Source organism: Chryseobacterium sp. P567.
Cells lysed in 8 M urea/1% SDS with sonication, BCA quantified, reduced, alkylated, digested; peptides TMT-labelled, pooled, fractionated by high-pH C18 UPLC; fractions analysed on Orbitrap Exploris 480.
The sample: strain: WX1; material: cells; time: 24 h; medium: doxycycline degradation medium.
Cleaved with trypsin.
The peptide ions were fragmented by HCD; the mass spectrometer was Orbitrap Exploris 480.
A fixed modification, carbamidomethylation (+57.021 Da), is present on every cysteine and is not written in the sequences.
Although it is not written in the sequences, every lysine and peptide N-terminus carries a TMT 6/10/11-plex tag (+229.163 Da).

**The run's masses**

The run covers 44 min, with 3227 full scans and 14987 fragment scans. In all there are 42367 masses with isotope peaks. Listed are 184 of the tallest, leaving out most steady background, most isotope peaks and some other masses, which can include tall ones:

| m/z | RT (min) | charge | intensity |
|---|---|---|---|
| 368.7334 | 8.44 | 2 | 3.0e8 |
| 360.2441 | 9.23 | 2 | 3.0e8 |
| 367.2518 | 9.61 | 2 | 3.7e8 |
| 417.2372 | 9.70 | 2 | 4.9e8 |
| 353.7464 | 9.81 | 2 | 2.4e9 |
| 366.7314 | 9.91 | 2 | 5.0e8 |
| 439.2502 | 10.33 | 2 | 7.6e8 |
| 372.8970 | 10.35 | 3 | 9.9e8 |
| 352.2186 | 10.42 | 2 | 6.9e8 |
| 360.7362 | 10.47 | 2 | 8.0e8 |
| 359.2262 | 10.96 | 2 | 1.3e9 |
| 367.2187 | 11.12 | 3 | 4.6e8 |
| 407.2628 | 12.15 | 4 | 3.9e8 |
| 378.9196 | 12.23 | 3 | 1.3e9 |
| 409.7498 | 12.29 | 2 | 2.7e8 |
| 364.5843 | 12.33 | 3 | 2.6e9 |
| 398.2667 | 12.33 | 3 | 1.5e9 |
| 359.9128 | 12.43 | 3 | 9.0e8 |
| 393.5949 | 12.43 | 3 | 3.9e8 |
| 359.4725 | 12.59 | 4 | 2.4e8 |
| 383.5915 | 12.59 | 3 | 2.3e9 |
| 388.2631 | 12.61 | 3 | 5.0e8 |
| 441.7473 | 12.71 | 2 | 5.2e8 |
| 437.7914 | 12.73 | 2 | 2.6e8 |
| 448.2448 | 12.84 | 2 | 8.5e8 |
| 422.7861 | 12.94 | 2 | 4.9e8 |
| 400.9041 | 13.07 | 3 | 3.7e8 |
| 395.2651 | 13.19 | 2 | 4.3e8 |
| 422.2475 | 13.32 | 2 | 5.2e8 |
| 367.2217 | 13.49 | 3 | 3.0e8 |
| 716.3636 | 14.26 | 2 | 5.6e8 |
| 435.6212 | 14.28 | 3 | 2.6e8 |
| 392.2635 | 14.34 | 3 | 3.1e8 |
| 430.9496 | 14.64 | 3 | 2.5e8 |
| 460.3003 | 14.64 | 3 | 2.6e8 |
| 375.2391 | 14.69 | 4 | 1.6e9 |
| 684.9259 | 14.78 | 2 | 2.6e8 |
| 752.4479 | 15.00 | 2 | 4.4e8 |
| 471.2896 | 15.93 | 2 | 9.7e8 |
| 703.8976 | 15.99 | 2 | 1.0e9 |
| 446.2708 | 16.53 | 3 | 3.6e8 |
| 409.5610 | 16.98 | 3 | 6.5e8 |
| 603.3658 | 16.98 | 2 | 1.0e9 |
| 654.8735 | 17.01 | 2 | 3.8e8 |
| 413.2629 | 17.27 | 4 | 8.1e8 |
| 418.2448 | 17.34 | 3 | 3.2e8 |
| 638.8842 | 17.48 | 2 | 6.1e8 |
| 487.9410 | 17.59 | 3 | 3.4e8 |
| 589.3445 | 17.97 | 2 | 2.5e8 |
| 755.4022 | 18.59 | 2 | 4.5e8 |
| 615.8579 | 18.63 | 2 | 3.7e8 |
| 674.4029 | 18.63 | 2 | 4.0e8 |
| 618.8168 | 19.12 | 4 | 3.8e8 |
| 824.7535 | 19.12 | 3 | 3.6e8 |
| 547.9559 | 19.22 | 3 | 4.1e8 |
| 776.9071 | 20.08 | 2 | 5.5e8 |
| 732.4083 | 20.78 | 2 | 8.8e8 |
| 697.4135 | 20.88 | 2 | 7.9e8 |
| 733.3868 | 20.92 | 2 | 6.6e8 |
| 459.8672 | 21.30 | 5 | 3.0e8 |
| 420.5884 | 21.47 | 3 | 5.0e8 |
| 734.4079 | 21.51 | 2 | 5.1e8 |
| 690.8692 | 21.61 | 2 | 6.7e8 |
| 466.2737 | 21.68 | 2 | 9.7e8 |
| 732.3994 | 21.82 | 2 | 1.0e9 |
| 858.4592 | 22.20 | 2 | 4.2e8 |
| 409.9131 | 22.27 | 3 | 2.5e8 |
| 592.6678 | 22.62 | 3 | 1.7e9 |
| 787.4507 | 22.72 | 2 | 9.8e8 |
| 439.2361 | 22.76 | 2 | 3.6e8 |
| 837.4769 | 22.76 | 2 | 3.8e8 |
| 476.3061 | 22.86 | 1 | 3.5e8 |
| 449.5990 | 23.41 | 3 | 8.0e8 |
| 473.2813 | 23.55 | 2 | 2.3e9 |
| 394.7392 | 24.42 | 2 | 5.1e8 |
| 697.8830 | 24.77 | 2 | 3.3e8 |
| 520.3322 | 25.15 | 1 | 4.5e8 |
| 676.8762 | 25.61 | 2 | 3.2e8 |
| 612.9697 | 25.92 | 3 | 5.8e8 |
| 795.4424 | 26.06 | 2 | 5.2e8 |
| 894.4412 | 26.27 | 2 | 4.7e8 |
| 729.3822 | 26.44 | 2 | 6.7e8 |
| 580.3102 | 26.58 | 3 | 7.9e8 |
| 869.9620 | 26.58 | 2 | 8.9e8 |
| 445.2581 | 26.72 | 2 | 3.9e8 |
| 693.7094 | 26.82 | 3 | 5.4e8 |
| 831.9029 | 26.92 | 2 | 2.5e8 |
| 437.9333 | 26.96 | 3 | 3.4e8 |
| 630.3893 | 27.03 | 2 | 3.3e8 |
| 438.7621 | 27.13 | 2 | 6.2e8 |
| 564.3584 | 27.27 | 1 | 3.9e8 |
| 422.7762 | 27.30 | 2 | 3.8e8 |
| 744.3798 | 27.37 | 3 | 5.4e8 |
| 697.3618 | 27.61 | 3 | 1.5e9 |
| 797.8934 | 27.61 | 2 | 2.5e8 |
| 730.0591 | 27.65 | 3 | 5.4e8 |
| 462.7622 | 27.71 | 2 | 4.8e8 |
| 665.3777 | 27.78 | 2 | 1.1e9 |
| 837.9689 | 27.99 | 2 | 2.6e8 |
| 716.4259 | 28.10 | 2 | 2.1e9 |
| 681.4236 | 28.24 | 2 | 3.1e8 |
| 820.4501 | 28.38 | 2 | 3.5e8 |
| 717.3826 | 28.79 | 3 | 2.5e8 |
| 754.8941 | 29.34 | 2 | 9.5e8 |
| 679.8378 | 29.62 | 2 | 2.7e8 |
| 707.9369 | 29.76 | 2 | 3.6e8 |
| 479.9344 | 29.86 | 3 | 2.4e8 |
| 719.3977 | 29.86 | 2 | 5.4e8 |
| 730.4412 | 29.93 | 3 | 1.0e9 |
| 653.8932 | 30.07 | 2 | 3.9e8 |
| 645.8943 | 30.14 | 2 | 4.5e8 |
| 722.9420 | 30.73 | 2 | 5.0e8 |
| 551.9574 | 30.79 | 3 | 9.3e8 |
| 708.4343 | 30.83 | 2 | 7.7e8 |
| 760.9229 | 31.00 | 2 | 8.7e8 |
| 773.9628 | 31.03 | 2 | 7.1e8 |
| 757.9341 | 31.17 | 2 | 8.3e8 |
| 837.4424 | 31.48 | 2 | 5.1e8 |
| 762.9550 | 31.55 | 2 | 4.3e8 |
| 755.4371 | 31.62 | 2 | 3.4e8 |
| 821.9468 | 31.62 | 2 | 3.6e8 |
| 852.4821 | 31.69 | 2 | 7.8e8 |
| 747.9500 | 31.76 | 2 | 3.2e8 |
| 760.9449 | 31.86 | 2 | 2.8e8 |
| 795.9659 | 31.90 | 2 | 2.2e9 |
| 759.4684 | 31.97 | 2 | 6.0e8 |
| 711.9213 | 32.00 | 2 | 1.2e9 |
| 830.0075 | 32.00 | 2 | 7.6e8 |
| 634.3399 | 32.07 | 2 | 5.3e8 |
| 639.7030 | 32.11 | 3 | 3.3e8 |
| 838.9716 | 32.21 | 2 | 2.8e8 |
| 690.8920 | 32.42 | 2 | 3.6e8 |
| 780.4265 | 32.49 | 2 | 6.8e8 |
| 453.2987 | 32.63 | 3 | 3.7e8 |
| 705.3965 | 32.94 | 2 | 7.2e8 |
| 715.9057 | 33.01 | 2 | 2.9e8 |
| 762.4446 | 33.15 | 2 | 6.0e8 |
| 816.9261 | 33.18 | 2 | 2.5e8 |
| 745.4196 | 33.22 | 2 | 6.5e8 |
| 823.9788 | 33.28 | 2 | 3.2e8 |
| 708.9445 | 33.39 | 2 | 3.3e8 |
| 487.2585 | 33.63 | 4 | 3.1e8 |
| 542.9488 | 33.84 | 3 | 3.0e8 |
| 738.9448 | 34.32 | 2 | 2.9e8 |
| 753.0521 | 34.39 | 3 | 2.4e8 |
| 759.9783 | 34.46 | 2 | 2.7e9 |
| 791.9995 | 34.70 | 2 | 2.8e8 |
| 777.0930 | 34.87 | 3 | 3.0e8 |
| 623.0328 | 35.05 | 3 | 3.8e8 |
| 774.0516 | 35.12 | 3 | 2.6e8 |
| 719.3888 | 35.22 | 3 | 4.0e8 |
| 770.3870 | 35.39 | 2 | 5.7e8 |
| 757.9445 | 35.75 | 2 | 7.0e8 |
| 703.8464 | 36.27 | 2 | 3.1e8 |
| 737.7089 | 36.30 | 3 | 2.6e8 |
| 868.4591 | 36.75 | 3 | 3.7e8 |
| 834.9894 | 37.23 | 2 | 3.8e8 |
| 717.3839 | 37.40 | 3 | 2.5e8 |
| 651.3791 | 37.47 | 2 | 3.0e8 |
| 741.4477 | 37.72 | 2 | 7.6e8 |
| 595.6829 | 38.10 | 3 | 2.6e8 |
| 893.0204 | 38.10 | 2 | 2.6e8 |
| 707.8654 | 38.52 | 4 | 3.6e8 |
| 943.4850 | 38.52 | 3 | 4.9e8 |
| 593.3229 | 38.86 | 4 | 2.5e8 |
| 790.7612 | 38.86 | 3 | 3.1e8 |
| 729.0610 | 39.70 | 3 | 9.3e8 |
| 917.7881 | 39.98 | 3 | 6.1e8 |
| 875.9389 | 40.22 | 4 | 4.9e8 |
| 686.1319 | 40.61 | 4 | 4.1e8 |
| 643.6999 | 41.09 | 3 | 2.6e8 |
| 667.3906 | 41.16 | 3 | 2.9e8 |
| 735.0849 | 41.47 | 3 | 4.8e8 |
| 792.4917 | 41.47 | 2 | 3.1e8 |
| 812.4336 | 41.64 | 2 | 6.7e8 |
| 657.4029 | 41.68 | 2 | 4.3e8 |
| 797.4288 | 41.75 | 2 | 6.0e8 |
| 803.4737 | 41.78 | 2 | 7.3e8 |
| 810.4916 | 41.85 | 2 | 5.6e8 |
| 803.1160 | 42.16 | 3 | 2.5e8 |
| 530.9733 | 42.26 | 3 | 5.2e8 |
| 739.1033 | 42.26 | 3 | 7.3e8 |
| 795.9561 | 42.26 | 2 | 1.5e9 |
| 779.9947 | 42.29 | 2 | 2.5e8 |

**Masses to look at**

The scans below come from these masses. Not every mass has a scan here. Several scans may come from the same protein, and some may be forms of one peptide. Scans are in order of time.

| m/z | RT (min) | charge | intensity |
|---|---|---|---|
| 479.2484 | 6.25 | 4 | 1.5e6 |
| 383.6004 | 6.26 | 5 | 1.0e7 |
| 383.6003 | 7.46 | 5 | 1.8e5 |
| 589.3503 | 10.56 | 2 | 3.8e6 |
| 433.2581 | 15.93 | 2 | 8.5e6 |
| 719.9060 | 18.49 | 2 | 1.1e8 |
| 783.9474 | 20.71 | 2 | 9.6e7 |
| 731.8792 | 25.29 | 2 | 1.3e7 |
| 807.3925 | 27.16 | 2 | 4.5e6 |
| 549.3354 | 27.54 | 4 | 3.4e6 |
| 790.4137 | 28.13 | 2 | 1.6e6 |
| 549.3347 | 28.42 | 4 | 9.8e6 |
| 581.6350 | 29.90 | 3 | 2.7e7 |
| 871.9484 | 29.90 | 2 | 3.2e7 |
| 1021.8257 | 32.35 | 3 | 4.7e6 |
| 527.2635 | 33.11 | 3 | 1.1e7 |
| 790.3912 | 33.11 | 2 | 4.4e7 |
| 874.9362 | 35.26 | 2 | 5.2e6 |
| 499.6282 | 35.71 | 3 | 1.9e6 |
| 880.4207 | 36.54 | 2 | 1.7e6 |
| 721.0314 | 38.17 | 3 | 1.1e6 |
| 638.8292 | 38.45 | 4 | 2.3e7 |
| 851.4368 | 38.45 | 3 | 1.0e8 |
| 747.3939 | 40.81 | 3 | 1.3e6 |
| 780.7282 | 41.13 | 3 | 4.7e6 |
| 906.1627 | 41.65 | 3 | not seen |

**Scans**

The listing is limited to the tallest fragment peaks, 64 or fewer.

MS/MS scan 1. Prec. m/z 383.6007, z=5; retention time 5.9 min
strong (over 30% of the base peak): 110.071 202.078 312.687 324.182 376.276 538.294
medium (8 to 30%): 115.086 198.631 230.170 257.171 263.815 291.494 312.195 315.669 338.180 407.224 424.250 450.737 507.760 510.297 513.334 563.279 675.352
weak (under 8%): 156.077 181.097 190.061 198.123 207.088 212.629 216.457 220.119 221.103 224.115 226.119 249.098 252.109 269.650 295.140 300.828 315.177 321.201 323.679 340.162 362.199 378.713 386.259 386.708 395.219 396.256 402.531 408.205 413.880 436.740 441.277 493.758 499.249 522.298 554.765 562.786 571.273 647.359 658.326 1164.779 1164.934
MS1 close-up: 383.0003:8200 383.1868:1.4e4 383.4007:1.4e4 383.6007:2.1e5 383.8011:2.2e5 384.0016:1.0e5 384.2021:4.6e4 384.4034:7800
Fragment matches:
mz,ion
110.071,H immonium
198.123,internal PQ-CO
212.629,b2 2+
224.115,internal HN-CO
226.119,internal PQ
230.170,intact tag
252.109,internal HN
257.171,y2 2+
269.650,b3 2+
300.828,b6 3+
312.687,y3-NH3 2+
321.201,y3 2+
338.180,b4 2+
340.162,internal PQN
376.276,y1
378.713,y4 2+
386.708,b5 2+
396.256,a2
407.224,y5 2+
413.880,y9 3+
424.250,b2
450.737,b6 2+
507.760,b7 2+
510.297,a3
513.334,y2
538.294,b3
562.786,y8-H2O 2+
563.279,y8-NH3 2+
571.273,b9-NH3 2+
647.359,a4
658.326,b4-NH3
675.352,b4
Likeliest peptide: GHNHPQNSGN[Deamidated]QHK, probability 85%; or GHNHPQNSGNQ[Deamidated]HK, probability 5%; or GHNHPQN[Deamidated]SGNQHK, probability 5%

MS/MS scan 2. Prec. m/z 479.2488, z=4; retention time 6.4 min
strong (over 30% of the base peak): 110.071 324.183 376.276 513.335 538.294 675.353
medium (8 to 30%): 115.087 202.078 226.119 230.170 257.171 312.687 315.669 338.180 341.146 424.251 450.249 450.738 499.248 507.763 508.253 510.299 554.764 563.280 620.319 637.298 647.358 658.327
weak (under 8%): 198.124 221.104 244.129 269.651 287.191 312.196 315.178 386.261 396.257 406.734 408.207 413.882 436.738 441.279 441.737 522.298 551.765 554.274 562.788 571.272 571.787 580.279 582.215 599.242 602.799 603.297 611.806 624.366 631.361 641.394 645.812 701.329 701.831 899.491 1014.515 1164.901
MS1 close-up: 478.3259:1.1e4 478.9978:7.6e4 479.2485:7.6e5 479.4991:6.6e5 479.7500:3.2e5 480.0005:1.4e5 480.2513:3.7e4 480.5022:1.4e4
Same neutral mass as scan 1, at another charge. A modification may sit on another residue here, which would move the fragments between the two sites. Recurring here: scan 1's b3 2+, b4, b4 2+, b6 2+, y1, y2, y2 2+ and y9 3+.
Fragment matches:
mz,ion
110.071,H immonium
198.124,internal PQ-CO
226.119,internal PQ
230.170,intact tag
257.171,y2 2+
269.651,b3 2+
287.191,b1
312.687,y3-NH3 2+
338.180,b4 2+
341.146,internal PQN[Deamidated]
376.276,y1
396.257,a2
406.734,y5 2+
413.882,y9 3+
424.251,b2
450.249,y6 2+
450.738,b6 2+
499.248,b7-H2O 2+
507.763,y7 2+
508.253,b7 2+
510.299,a3
513.335,y2
538.294,b3
551.765,b8 2+
562.788,y8-H2O 2+
563.280,y8-NH3 2+
571.272,b9-H2O 2+
571.787,y8 2+
580.279,b9 2+
599.242,internal PQN[Deamidated]SGN
611.806,y9-NH3 2+
620.319,y9 2+
624.366,y3-NH3
637.298,b10 2+
641.394,y3
647.358,a4
658.327,b4-NH3
675.353,b4
701.329,b11 2+
701.831,b11 2+ 13C
899.491,y6
1014.515,y7
Likeliest peptide: GHNHPQN[Deamidated]SGNQHK, probability 99%

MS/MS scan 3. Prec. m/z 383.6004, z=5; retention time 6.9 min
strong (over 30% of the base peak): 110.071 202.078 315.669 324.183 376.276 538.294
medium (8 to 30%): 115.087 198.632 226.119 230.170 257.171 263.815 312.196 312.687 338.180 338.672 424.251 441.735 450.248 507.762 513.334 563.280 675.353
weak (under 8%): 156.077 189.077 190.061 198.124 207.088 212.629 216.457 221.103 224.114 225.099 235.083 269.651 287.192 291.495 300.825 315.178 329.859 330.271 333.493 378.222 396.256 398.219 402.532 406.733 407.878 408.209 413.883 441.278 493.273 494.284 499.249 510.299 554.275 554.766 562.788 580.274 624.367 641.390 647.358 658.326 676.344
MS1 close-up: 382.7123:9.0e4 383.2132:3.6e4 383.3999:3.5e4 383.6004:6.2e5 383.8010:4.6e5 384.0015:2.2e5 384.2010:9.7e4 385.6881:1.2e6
Same neutral mass as scan 2, in a different charge state. The peaks in common include that scan's y1, y2, y2 2+, y3, y5 2+, y6 2+, y7 2+ and y9 3+.
Fragment matches:
mz,ion
110.071,H immonium
198.124,internal PQ-CO
212.629,b2 2+
226.119,internal PQ
230.170,intact tag
257.171,y2 2+
269.651,b3 2+
287.192,b1
300.825,b6 3+
312.687,y3-NH3 2+
338.180,b4 2+
376.276,y1
378.222,y4 2+
396.256,a2
398.219,y5-NH3 2+
406.733,y5 2+
413.883,y9 3+
424.251,b2
441.735,b6-H2O 2+
450.248,y6 2+
499.249,b7-H2O 2+
507.762,y7 2+
510.299,a3
513.334,y2
538.294,b3
562.788,y8-H2O 2+
563.280,y8-NH3 2+
580.274,b9 2+
624.367,y3-NH3
641.390,y3
647.358,a4
658.326,b4-NH3
675.353,b4
Likeliest peptide: GHNHPQN[Deamidated]SGNQHK, probability 95%

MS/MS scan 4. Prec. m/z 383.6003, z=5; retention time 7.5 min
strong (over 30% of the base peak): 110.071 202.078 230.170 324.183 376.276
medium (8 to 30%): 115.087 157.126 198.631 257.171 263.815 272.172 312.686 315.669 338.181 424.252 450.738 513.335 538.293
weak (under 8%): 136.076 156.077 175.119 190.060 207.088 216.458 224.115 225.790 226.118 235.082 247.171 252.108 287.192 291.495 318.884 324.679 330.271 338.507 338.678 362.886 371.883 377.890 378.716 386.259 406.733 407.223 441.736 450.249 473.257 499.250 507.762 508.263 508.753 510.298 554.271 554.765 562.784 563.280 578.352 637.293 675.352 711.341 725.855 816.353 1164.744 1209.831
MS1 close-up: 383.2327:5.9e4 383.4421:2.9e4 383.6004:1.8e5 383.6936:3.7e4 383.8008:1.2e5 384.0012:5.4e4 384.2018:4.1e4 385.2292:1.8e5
The same precursor as scan 3. Recurring here: scan 3's b4, b4 2+, y1, y2, y2 2+, y5 2+, y6 2+ and y7 2+.
Fragment matches:
mz,ion
110.071,H immonium
224.115,internal HN-CO
225.790,b4 3+
226.118,internal PQ
230.170,intact tag
252.108,internal HN
257.171,y2 2+
287.192,b1
312.686,y3-NH3 2+
338.181,b4 2+
376.276,y1
406.733,y5 2+
424.252,b2
450.249,y6 2+
450.738,b6 2+
507.762,y7 2+
508.263,y7 2+ 13C
510.298,a3
513.335,y2
538.293,b3
562.784,y8-H2O 2+
563.280,y8-NH3 2+
637.293,b10 2+
675.352,b4
Likeliest peptide: GHNHPQN[Deamidated]SGNQHK, probability 90%; or GHNHPQNSGN[Deamidated]QHK, probability 5%

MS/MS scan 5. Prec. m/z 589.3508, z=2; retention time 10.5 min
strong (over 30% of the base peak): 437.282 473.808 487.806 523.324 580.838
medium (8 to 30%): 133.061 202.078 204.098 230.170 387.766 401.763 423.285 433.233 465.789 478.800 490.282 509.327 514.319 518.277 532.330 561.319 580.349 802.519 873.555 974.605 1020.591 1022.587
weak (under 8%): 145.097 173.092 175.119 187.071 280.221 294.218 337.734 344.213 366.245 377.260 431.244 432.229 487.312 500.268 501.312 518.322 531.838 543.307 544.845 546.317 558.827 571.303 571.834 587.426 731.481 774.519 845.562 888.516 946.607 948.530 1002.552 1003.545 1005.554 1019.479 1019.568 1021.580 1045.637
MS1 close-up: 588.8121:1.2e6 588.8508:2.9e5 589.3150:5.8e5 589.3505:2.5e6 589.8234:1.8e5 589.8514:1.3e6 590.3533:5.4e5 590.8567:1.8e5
Fragment matches:
mz,ion
133.061,y1
145.097,internal AT-CO
173.092,internal AT
187.071,y2-NH3
204.098,y2
230.170,intact tag
401.763,b4 2+
437.282,b5 2+
478.800,b6-H2O 2+
487.806,b6 2+
514.319,b7-H2O 2+
523.324,b7 2+
580.349,p-H2O 2+
580.838,p-NH3 2+
587.426,b1
731.481,b3
774.519,a4
802.519,b4
845.562,a5
873.555,b5
946.607,a6
974.605,b6
1045.637,b7
Likeliest peptide: KSGAATAN, probability 98%

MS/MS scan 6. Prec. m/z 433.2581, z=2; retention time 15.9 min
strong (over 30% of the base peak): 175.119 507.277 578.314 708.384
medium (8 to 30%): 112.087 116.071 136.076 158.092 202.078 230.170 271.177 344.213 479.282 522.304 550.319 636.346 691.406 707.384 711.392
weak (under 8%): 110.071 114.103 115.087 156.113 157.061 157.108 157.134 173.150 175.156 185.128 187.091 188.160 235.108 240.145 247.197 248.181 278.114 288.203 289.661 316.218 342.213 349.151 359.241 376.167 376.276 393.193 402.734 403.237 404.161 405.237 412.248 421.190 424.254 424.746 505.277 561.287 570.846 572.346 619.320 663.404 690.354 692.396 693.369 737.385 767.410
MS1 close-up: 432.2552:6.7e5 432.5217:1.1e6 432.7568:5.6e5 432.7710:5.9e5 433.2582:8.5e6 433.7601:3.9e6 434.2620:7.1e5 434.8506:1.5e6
Fragment matches: none made
Likeliest peptide: no peptide assigned

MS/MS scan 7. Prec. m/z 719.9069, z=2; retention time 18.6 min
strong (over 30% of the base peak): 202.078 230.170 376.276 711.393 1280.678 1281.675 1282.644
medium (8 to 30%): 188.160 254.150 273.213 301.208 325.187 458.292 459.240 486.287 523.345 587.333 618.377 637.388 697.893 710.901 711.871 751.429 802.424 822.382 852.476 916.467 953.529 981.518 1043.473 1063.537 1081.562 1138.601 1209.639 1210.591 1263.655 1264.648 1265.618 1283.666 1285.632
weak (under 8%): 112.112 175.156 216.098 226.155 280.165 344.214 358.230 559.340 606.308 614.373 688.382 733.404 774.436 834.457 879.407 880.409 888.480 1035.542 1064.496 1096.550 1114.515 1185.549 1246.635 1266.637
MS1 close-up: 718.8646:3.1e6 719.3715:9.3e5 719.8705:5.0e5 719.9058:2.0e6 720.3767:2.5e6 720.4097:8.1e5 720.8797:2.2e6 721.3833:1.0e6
Fragment matches:
mz,ion
230.170,intact tag
273.213,a1
301.208,b1
358.230,b2
376.276,y1
458.292,a3
486.287,b3
523.345,y2
559.340,a4
587.333,b4
637.388,y3
688.382,b5
710.901,p-H2O 2+
711.393,p-NH3 2+
751.429,y4
774.436,a6
802.424,b6
834.457,y5-H2O
852.476,y5
916.467,b7
953.529,y6
1035.542,a8
1063.537,b8
1138.601,y8
Likeliest peptide: AGQTTNNFK, probability 99%

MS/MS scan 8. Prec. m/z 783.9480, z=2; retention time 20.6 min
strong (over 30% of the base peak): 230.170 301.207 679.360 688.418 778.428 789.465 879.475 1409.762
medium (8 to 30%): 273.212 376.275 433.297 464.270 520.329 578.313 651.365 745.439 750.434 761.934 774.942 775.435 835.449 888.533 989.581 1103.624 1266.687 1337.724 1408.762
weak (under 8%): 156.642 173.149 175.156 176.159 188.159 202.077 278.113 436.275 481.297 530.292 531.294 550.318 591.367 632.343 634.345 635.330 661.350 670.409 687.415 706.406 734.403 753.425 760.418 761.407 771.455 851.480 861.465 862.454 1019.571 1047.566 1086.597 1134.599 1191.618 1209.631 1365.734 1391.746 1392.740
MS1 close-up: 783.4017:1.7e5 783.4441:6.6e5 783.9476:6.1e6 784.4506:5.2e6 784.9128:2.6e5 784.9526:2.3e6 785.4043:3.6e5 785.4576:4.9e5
Fragment matches:
mz,ion
230.170,intact tag
273.212,a1
278.113,internal YN
301.207,b1
376.275,y1
433.297,y2
436.275,a2
464.270,b2
520.329,y3
550.318,a3
578.313,b3
591.367,y4
651.365,a4
661.350,b4-H2O
670.409,y5-H2O
679.360,b4
688.418,y5
750.434,a5
760.418,b5-H2O
761.407,b5-NH3
771.455,y6-H2O
774.942,p-H2O 2+
775.435,p-NH3 2+
778.428,b5
789.465,y6
851.480,a6
861.465,b6-H2O
862.454,b6-NH3
879.475,b6
888.533,y7
989.581,y8
1019.571,a8
1047.566,b8
1086.597,y9-NH3
1103.624,y9
1134.599,b9
1191.618,b10
1266.687,y10
Likeliest peptide: AYNTVTPASGK, probability 99%

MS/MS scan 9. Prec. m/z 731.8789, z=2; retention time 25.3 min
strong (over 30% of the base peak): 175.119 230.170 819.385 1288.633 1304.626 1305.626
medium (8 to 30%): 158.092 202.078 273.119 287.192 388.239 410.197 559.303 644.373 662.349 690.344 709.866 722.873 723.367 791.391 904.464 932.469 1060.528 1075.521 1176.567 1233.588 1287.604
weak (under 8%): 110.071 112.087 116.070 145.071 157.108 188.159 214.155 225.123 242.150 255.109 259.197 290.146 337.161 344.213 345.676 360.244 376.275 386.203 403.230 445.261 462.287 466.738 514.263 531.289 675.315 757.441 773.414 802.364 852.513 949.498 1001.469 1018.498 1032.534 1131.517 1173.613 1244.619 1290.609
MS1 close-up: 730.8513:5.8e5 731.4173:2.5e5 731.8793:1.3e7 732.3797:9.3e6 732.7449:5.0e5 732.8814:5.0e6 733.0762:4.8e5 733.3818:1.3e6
Fragment matches:
mz,ion
112.087,R-NH3 immonium
157.108,y1-H2O
158.092,y1-NH3
175.119,y1
214.155,internal LQ-CO
230.170,intact tag
242.150,internal LQ
259.197,a1
273.119,y2-NH3
287.192,b1
290.146,y2
360.244,a2
386.203,y3-NH3
388.239,b2
403.230,y3
445.261,b3
514.263,y4-NH3
531.289,y4
559.303,b4
644.373,y5
662.349,a5
690.344,b5
722.873,p-H2O 2+
723.367,p-NH3 2+
773.414,y6
791.391,a6
802.364,b6-NH3
819.385,b6
904.464,y7
932.469,b7
1001.469,y8-NH3
1018.498,y8
1032.534,a8
1060.528,b8
1075.521,y9
1173.613,b9
1176.567,y10
1288.633,b10
Likeliest peptide: GTGNMELQLDR, probability 99%

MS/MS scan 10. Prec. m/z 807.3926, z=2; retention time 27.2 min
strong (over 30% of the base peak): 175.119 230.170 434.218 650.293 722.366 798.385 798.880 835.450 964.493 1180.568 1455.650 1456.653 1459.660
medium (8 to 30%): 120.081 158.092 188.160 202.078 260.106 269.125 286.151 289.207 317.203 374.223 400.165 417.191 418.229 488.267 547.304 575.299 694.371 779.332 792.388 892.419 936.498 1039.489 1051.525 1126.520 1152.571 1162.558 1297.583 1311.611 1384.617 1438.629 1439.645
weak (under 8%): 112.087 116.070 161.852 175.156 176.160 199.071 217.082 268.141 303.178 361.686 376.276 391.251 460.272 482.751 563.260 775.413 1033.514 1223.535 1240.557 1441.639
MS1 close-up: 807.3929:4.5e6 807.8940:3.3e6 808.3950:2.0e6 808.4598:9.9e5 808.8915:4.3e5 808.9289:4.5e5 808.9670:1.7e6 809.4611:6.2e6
Fragment matches:
mz,ion
112.087,R-NH3 immonium
120.081,F immonium
158.092,y1-NH3
175.119,y1
199.071,internal ES-H2O
217.082,internal ES
230.170,intact tag
260.106,internal MQ
286.151,y2-NH3
289.207,a1
303.178,y2
317.203,b1
374.223,b2
417.191,y3-NH3
434.218,y3
460.272,a3
488.267,b3
547.304,a4
563.260,y4
575.299,b4
650.293,y5
694.371,a5
722.366,b5
779.332,y6
798.385,p-H2O 2+
798.880,p-NH3 2+
835.450,b6
892.419,y7
936.498,a7
964.493,b7
1033.514,b8-H2O
1039.489,y8
1051.525,b8
1126.520,y9
1152.571,a9
1162.558,b9-H2O
1180.568,b9
1223.535,y10-NH3
1240.557,y10
1297.583,y11
1311.611,b10
Likeliest peptide: SGNSFLESEMQR, probability 99%

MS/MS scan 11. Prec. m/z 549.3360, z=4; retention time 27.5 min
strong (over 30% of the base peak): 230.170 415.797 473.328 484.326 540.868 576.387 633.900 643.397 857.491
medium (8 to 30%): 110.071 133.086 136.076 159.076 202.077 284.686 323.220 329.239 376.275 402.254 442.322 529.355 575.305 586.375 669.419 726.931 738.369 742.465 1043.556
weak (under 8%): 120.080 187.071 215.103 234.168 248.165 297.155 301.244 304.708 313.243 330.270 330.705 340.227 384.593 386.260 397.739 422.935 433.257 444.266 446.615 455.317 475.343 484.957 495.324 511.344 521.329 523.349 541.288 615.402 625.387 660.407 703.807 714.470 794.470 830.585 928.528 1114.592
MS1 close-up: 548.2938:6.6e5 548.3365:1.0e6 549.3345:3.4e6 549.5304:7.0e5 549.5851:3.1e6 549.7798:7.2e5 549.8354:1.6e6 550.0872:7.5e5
Fragment matches:
mz,ion
110.071,H immonium
159.076,internal DA-CO
187.071,internal DA
215.103,internal VD
230.170,intact tag
301.244,a1
323.220,y4 3+
329.239,b1
376.275,y1
384.593,y6 3+
415.797,y3 2+
422.935,y7 3+
442.322,b2
446.615,y8 3+
455.317,y2-H2O
473.328,y2
484.326,y4 2+
484.957,y9 3+
495.324,internal HK
511.344,b3-H2O
529.355,b3
540.868,y5 2+
576.387,y6 2+
586.375,b4
615.402,a5
625.387,b5-H2O
633.900,y7 2+
643.397,b5
669.419,y8 2+
714.470,a6
726.931,y9 2+
742.465,b6
830.585,y3
857.491,b7
928.528,b8
1043.556,b9
1114.592,b10
Likeliest peptide: VLSGGVDAN[Deamidated]ALHKPK, probability 99%

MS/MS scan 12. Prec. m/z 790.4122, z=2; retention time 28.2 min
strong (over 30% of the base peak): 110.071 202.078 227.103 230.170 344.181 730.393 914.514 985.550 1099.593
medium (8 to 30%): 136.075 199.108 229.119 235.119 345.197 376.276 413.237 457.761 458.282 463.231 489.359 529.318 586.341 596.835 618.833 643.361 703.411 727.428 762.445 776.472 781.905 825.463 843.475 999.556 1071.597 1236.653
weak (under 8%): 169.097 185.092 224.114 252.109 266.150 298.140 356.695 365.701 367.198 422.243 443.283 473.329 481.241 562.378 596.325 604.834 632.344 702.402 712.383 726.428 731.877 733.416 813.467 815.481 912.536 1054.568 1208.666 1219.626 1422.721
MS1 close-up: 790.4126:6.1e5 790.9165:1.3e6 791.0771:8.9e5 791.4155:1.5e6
Fragment matches:
mz,ion
110.071,H immonium
199.108,internal PE-CO
224.114,internal NH-CO
227.103,internal PE
229.119,y2-H2O
230.170,intact tag
235.119,internal HP
252.109,internal NH
344.181,y3
345.197,b1
458.282,b2
463.231,y4-H2O
481.241,y4
529.318,b3
618.833,b10 2+
643.361,b4
702.402,a5
712.383,b5-H2O
730.393,b5
731.877,b12 2+
781.905,p-NH3 2+
815.481,a6
825.463,b6-H2O
843.475,b6
914.514,b7
985.550,b8
1071.597,a9
1099.593,b9
1208.666,a10
1219.626,b10-NH3
1236.653,b10
Likeliest peptide: DIANSIAANHPEV, probability 90%

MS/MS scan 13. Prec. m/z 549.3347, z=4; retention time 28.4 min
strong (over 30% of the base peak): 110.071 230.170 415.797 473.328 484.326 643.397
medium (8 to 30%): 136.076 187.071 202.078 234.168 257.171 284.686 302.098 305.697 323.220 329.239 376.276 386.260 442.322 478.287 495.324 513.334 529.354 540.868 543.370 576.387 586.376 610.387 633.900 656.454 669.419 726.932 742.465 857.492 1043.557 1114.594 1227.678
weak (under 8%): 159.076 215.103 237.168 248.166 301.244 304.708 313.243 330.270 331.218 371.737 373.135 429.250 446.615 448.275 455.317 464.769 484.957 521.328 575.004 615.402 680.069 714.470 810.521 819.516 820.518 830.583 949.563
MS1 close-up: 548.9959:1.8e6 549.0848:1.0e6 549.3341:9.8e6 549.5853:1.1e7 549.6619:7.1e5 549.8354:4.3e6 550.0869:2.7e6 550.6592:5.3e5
The same precursor as scan 11. Recurring here: that scan's y4 3+, y5 2+, y6 2+, y7 2+, y8 2+, y8 3+, y9 2+ and y9 3+.
Fragment matches:
mz,ion
110.071,H immonium
159.076,internal DA-CO
187.071,internal DA
215.103,internal VD
230.170,intact tag
237.168,y2 2+
301.244,a1
302.098,internal DAN[Deamidated]
323.220,y4 3+
329.239,b1
373.135,internal DAN[Deamidated]A
376.276,y1
415.797,y3 2+
442.322,b2
446.615,y8 3+
455.317,y2-H2O
473.328,y2
484.326,y4 2+
484.957,y9 3+
495.324,internal HK
529.354,b3
540.868,y5 2+
576.387,y6 2+
586.376,b4
615.402,a5
633.900,y7 2+
643.397,b5
669.419,y8 2+
714.470,a6
726.932,y9 2+
742.465,b6
830.583,y3
857.492,b7
1043.557,b9
1114.594,b10
1227.678,b11
Likeliest peptide: VLSGGVDAN[Deamidated]ALHKPK, probability 99%

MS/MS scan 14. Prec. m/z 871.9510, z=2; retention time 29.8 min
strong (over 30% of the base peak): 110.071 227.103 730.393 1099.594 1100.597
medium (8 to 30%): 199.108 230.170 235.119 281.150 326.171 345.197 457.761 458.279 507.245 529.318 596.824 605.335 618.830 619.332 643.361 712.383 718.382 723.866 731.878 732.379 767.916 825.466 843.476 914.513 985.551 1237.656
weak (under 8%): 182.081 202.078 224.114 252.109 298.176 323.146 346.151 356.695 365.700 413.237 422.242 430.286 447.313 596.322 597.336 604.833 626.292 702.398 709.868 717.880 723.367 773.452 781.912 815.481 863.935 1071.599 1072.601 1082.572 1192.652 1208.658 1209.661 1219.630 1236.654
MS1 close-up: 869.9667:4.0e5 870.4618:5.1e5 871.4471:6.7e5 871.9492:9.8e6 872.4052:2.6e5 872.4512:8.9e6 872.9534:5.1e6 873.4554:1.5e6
Relative to scan 12, this peptide measures about 163.08 Da heavier. Recurring here: that scan's b5, b6, b7, b8, b9, b10, b10 2+ and b12 2+.
Fragment matches:
mz,ion
110.071,H immonium
182.081,y1
199.108,internal PE-CO
224.114,internal NH-CO
227.103,internal PE
230.170,intact tag
235.119,internal HP
252.109,internal NH
281.150,y2
323.146,internal ANH
326.171,internal PEV
345.197,b1
430.286,a2
458.279,b2
507.245,y4
529.318,b3
618.830,b10 2+
626.292,y5-H2O
643.361,b4
702.398,a5
712.383,b5-H2O
723.367,b12-NH3 2+
730.393,b5
731.878,b12 2+
815.481,a6
825.466,b6-H2O
843.476,b6
914.513,b7
985.551,b8
1071.599,a9
1072.601,a9 13C
1082.572,b9-NH3
1099.594,b9
1100.597,b9 13C
1208.658,a10
1219.630,b10-NH3
1236.654,b10
Likeliest peptide: DIANSIAANHPEVY, probability 99%

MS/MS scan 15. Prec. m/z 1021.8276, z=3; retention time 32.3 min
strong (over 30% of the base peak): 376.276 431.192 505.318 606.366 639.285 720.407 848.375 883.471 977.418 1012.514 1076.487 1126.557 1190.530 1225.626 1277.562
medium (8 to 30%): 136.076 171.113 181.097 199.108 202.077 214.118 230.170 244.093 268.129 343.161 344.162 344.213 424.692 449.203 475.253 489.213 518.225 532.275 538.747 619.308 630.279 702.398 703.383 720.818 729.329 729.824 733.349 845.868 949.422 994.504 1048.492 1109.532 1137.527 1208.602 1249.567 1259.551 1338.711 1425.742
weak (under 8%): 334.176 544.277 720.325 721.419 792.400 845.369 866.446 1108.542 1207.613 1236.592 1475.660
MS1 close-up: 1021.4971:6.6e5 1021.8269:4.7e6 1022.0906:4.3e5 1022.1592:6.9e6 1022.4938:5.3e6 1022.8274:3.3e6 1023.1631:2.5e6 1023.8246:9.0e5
Fragment matches:
mz,ion
136.076,Y immonium
171.113,internal PT-CO
181.097,internal PT-H2O
199.108,internal PT
214.118,internal VN
230.170,intact tag
244.093,internal NE
343.161,internal EVN
344.213,b1
376.276,y1
449.203,internal SPTY
475.253,b2
505.318,y2
532.275,b3
606.366,y3
619.308,b4
702.398,y4-H2O
703.383,y4-NH3
720.407,y4
733.349,b5
848.375,b6
866.446,y5-NH3
883.471,y5
949.422,a7
977.418,b7
1012.514,y6
1048.492,a8
1076.487,b8
1108.542,y17 2+
1109.532,y7-NH3
1126.557,y7
1190.530,b9
1207.613,y8-H2O
1208.602,y8-NH3
1225.626,y8
1249.567,a10
1259.551,b10-H2O
1277.562,b10
1338.711,y9
1425.742,y10
1475.660,b12
Likeliest peptide: NMGSNDEVNSPTYSIVNEYNTEK, probability 99%

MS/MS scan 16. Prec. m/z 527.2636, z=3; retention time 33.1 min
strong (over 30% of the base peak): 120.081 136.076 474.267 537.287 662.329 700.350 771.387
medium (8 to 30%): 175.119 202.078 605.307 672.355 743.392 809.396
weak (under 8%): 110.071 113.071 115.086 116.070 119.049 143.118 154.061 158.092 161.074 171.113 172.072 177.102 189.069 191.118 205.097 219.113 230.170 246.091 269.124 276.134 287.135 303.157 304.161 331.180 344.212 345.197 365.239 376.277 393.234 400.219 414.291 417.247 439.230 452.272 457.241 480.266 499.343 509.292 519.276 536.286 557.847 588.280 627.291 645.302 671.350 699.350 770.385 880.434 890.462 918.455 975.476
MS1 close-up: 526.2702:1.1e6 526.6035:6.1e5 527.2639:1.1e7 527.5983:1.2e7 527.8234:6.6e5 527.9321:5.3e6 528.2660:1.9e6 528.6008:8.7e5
Fragment matches:
mz,ion
120.081,F immonium
136.076,Y immonium
143.118,internal GI-CO
158.092,y1-NH3
161.074,internal GM-CO
171.113,internal GI
175.119,y1
177.102,internal FG-CO
189.069,internal GM
191.118,internal AF-CO
205.097,internal FG
219.113,internal AF
230.170,intact tag
246.091,internal GMG
276.134,internal AFG
287.135,y2-NH3
303.157,y5 2+
304.161,y2
365.239,a1
393.234,b1
400.219,y3-NH3
417.247,y3
452.272,a2
457.241,y4-NH3
474.267,y4
480.266,b2
509.292,a3
519.276,b3-H2O
537.287,b3
588.280,y5-NH3
605.307,y5
645.302,y6-NH3
662.329,y6
672.355,a4
700.350,b4
743.392,a5
771.387,b5
809.396,y7
880.434,y8
890.462,a6
918.455,b6
975.476,b7
Likeliest peptide: YSGYAFGMGIER, probability 99%

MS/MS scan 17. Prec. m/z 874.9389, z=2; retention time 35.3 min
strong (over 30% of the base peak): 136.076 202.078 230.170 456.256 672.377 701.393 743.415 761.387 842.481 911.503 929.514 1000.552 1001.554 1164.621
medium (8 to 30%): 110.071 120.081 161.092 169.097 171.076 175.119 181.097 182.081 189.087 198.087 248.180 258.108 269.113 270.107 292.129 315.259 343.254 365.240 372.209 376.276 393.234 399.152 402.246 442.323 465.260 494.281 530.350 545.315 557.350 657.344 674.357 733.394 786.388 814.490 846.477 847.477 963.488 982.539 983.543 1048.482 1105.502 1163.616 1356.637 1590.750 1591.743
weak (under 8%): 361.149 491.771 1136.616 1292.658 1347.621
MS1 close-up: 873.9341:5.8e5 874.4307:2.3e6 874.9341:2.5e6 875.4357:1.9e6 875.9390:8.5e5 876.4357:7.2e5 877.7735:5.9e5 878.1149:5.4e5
Fragment matches:
mz,ion
120.081,F immonium
136.076,Y immonium
175.119,y1
230.170,intact tag
365.240,a1
393.234,b1
402.246,y3
494.281,b2
657.344,b3
701.393,y6
786.388,b4
963.488,y8
1048.482,b6
1105.502,b7
1347.621,b9
1356.637,y11
Likeliest peptide: YTYEFDGIENLR, probability 99%

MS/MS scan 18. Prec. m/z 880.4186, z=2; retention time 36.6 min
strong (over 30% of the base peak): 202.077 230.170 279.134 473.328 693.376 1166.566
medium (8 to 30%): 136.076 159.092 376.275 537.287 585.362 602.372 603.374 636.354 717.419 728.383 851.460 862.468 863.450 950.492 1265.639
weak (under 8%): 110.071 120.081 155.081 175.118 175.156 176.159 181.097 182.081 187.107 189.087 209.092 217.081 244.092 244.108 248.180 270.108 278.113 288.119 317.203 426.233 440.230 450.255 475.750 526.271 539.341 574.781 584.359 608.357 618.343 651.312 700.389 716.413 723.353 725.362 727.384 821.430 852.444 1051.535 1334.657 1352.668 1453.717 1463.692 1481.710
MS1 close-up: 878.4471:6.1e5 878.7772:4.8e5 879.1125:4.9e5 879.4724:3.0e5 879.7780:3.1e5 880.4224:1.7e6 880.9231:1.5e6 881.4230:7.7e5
Fragment matches:
mz,ion
136.076,Y immonium
159.092,W immonium
182.081,y1
187.107,internal SV
189.087,internal TD-CO
217.081,internal TD
230.170,intact tag
244.108,internal GW
270.108,internal ATD-H2O
279.134,y2
288.119,internal ATD
450.255,b2
537.287,b3
608.357,a4
618.343,b4-H2O
636.354,b4
693.376,b5
950.492,b7
1051.535,b8
1166.566,b9
1265.639,b10
1334.657,b11-H2O
1352.668,b11
1453.717,a12
1463.692,b12-H2O
1481.710,b12
Likeliest peptide: GYSVGWATDVSEPY, probability 99%

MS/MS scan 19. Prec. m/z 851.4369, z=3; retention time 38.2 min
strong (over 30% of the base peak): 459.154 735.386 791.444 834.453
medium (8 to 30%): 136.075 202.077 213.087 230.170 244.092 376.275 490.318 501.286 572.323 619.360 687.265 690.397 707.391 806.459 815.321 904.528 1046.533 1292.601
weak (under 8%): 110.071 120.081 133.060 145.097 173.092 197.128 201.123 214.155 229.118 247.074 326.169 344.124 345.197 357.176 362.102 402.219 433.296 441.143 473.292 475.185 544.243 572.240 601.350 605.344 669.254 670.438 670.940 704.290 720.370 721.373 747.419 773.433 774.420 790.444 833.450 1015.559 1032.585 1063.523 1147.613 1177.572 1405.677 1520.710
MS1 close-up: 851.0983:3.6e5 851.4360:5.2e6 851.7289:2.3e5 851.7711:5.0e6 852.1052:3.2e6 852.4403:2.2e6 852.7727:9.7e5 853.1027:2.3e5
Fragment matches:
mz,ion
136.075,Y immonium
145.097,internal TA-CO
173.092,internal TA
197.128,internal VP
201.123,internal DL-CO
213.087,internal PD
229.118,internal DL
230.170,intact tag
244.092,internal DQ
247.074,internal DM
344.124,internal PDM
345.197,b1
357.176,internal LDQ
362.102,internal DMD
376.275,y1
402.219,b2
459.154,internal PDMD
473.292,a3
475.185,internal DMDL
490.318,y2
501.286,b3
572.240,internal PDMDL
572.323,b4
601.350,y3-H2O
619.360,y3
687.265,internal PDMDLD
690.397,y4
707.391,a5
735.386,b5
773.433,y5-H2O
774.420,y5-NH3
791.444,y5
806.459,a6
834.453,b6
904.528,y6
1015.559,y7-NH3
1032.585,y7
1046.533,b8
1147.613,y8
1177.572,b9
1292.601,b10
1405.677,b11
1520.710,b12
Likeliest peptide: N[Deamidated]GVAYVPDMDLDQITAENK, probability 99%

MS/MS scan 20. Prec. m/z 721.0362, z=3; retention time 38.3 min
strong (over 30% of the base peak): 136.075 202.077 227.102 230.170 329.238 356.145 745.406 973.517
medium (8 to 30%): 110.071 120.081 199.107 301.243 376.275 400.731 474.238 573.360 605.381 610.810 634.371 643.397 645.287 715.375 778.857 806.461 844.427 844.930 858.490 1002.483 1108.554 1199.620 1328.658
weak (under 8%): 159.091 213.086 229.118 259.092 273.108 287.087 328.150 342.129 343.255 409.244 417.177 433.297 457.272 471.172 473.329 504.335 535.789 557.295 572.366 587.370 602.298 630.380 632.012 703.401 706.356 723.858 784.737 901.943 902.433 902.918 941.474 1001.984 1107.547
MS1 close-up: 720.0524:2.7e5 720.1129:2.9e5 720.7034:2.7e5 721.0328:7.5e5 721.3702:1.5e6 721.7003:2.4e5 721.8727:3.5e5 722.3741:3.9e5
Fragment matches:
mz,ion
136.075,Y immonium
230.170,intact tag
376.275,y1
474.238,b2
504.335,y3
587.370,y4-H2O
602.298,b4
605.381,y4
610.810,y9 2+
715.375,b5
723.858,y11 2+
844.427,y14 2+
844.930,y14 2+ 13C
901.943,y15 2+
941.474,b7
Likeliest peptide: EDAGLPEALMYDTGAK plus a sodium ion in place of a proton (+21.982 Da), site not determined, probability 50%; or something unlisted, probability 50%

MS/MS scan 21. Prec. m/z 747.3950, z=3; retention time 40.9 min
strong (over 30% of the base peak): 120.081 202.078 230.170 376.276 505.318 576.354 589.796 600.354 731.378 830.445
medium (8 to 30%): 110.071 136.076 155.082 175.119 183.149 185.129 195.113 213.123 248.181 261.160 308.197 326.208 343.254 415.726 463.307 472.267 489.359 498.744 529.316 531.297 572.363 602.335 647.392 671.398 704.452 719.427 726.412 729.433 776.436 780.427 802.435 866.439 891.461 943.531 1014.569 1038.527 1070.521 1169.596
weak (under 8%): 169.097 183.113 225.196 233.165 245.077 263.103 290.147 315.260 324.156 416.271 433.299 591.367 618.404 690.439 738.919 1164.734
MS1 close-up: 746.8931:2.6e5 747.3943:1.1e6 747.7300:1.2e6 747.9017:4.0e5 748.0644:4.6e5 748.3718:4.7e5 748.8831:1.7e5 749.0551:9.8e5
Fragment matches:
mz,ion
120.081,F immonium
185.129,internal IA
230.170,intact tag
245.077,internal DE
263.103,internal FD
376.276,y1
416.271,b2
505.318,y2
531.297,b3
576.354,y3
602.335,b4
647.392,y4
731.378,b5
776.436,y5
830.445,b6
891.461,y6
943.531,b7
1014.569,b8
1038.527,y7
Likeliest peptide: SVN[Deamidated]AEVIASTFDEAAEK, probability 99%

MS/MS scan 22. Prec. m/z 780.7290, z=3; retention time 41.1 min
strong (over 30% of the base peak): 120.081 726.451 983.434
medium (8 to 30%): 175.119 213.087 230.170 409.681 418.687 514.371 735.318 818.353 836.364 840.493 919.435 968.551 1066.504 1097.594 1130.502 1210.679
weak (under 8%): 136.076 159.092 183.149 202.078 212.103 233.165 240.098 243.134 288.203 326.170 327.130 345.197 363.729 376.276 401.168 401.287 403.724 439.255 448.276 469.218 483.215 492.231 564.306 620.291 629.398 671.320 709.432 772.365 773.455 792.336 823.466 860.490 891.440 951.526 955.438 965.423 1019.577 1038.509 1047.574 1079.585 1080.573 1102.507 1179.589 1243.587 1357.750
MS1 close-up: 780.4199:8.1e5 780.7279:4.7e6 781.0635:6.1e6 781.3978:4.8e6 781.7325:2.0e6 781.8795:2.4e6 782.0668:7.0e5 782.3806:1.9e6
Fragment matches:
mz,ion
120.081,F immonium
175.119,y1
212.103,internal NP
213.087,internal PD
230.170,intact tag
243.134,internal IE
288.203,y2
326.170,internal PDI
327.130,internal NPD
345.197,b1
363.729,y6 2+
401.287,y3
439.255,internal PDIL
492.231,b2
514.371,y4
620.291,b3
629.398,y5
671.320,b4-CH4SO
726.451,y6
735.318,b4
772.365,b5-CH4SO
818.353,b5-H2O
823.466,y7-NH3
836.364,b5
840.493,y7
919.435,b6-CH4SO
951.526,y8-NH3
955.438,a6
965.423,b6-H2O
968.551,y8
983.434,b6
1066.504,b7-CH4SO
1079.585,y9-H2O
1080.573,y9-NH3
1097.594,y9
1102.507,a7
1130.502,b7
1179.589,b8-CH4SO
1210.679,y10
1243.587,b8
1357.750,y11
Likeliest peptide: DM[Oxidation]QDTFFIEQNPDILLR, probability 99%

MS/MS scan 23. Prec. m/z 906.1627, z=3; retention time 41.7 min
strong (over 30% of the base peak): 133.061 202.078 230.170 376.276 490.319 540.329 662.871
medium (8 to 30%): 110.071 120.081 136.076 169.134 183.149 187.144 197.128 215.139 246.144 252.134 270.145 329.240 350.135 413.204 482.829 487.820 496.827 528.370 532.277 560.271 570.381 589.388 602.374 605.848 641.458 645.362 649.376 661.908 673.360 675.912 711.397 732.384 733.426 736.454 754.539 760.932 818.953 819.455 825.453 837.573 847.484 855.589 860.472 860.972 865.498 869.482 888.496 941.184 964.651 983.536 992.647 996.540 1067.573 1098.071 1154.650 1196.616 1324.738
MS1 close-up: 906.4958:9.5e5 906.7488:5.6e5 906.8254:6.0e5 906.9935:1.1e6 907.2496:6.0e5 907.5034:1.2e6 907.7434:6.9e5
Fragment matches:
mz,ion
120.081,F immonium
136.076,Y immonium
230.170,intact tag
376.276,y1
490.319,y2
540.329,b5 2+
589.388,y3
605.848,b6 2+
662.871,b7 2+
711.397,b8 2+
736.454,y4
760.932,b9 2+
825.453,b10 2+
847.484,y5-H2O
860.972,b11 2+
865.498,y5
996.540,y6
1067.573,y7
1196.616,y8
1324.738,b7
Likeliest peptide: KYLSEMNPVEAMEFVNK, probability 99%

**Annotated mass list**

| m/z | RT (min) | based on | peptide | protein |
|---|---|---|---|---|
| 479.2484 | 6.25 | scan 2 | GHNHPQN[Deamidated]SGNQHK | a variant or close relative of rho |
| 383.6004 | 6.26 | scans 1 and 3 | GHNHPQN[Deamidated]SGNQHK | a variant or close relative of rho |
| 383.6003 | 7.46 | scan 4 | GHNHPQN[Deamidated]SGNQHK (site uncertain) | a variant or close relative of rho |
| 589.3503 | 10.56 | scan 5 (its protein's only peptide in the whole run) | KSGAATAN | Ferric siderophore ABC transporter substrate-binding protein (A0A411DS07) (rests on one peptide) |
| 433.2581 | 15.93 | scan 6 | unknown | - |
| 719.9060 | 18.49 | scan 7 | AGQTTNNFK | Aminopeptidase (A0A411DMC9) |
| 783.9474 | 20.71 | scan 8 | AYNTVTPASGK | rho |
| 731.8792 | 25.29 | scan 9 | GTGNMELQLDR | rho |
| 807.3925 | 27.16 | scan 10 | SGNSFLESEMQR | Aminopeptidase (A0A411DMC9) |
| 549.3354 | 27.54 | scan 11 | VLSGGVDAN[Deamidated]ALHKPK | rho |
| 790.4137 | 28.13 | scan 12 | DIANSIAANHPEV | rho |
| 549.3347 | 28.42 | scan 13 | VLSGGVDAN[Deamidated]ALHKPK | rho |
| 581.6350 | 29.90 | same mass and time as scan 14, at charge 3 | DIANSIAANHPEVY | rho |
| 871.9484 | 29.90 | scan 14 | DIANSIAANHPEVY | rho |
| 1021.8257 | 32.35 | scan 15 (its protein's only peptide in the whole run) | NMGSNDEVNSPTYSIVNEYNTEK | tsaE (rests on one peptide) |
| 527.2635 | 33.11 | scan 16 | YSGYAFGMGIER | pheS |
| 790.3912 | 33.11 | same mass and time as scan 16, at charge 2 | YSGYAFGMGIER | pheS |
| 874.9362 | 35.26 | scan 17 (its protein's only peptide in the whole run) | YTYEFDGIENLR | Lipid A biosynthesis acyltransferase (A0AAD1DWW2) (rests on one peptide) |
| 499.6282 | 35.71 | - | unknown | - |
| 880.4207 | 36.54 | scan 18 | GYSVGWATDVSEPY | Aminopeptidase (A0A411DMC9) |
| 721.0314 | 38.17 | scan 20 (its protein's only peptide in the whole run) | EDAGLPEALMYDTGAK, carrying a sodium ion in place of a proton (+21.982 Da) at an undetermined site (uncertain) | CocE/NonD family hydrolase (A0AAD1DVP3), if the peptide is right (rests on one peptide) |
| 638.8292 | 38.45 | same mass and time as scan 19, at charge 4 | N[Deamidated]GVAYVPDMDLDQITAENK | Aminopeptidase (A0A411DMC9) |
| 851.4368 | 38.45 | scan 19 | N[Deamidated]GVAYVPDMDLDQITAENK | Aminopeptidase (A0A411DMC9) |
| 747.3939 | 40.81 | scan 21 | SVN[Deamidated]AEVIASTFDEAAEK | rho |
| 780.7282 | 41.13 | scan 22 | DM[Oxidation]QDTFFIEQNPDILLR | pheS |
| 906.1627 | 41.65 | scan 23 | KYLSEMNPVEAMEFVNK | a variant or close relative of rho |

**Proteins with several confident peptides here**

- Scans 1, 2, 3, 4, 8, 9, 11, 12, 13, 14, 21 and 23: 8 peptides of Transcription termination factor Rho (rho, A0AAD0YY88, Chryseobacterium indologenes) or of its close relatives.
- Scans 7, 10, 18 and 19: 4 peptides of Aminopeptidase (EU348_10080, A0A411DMC9, Chryseobacterium indologenes). These scans cover residues 65-76, 139-147, 263-276 and 281-299 of its 400 residues.
- Scans 16 and 22: 2 peptides of Phenylalanine--tRNA ligase alpha subunit (pheS, A0A411DQ78, Chryseobacterium indologenes). These scans cover residues 147-163 and 297-308 of its 336 residues.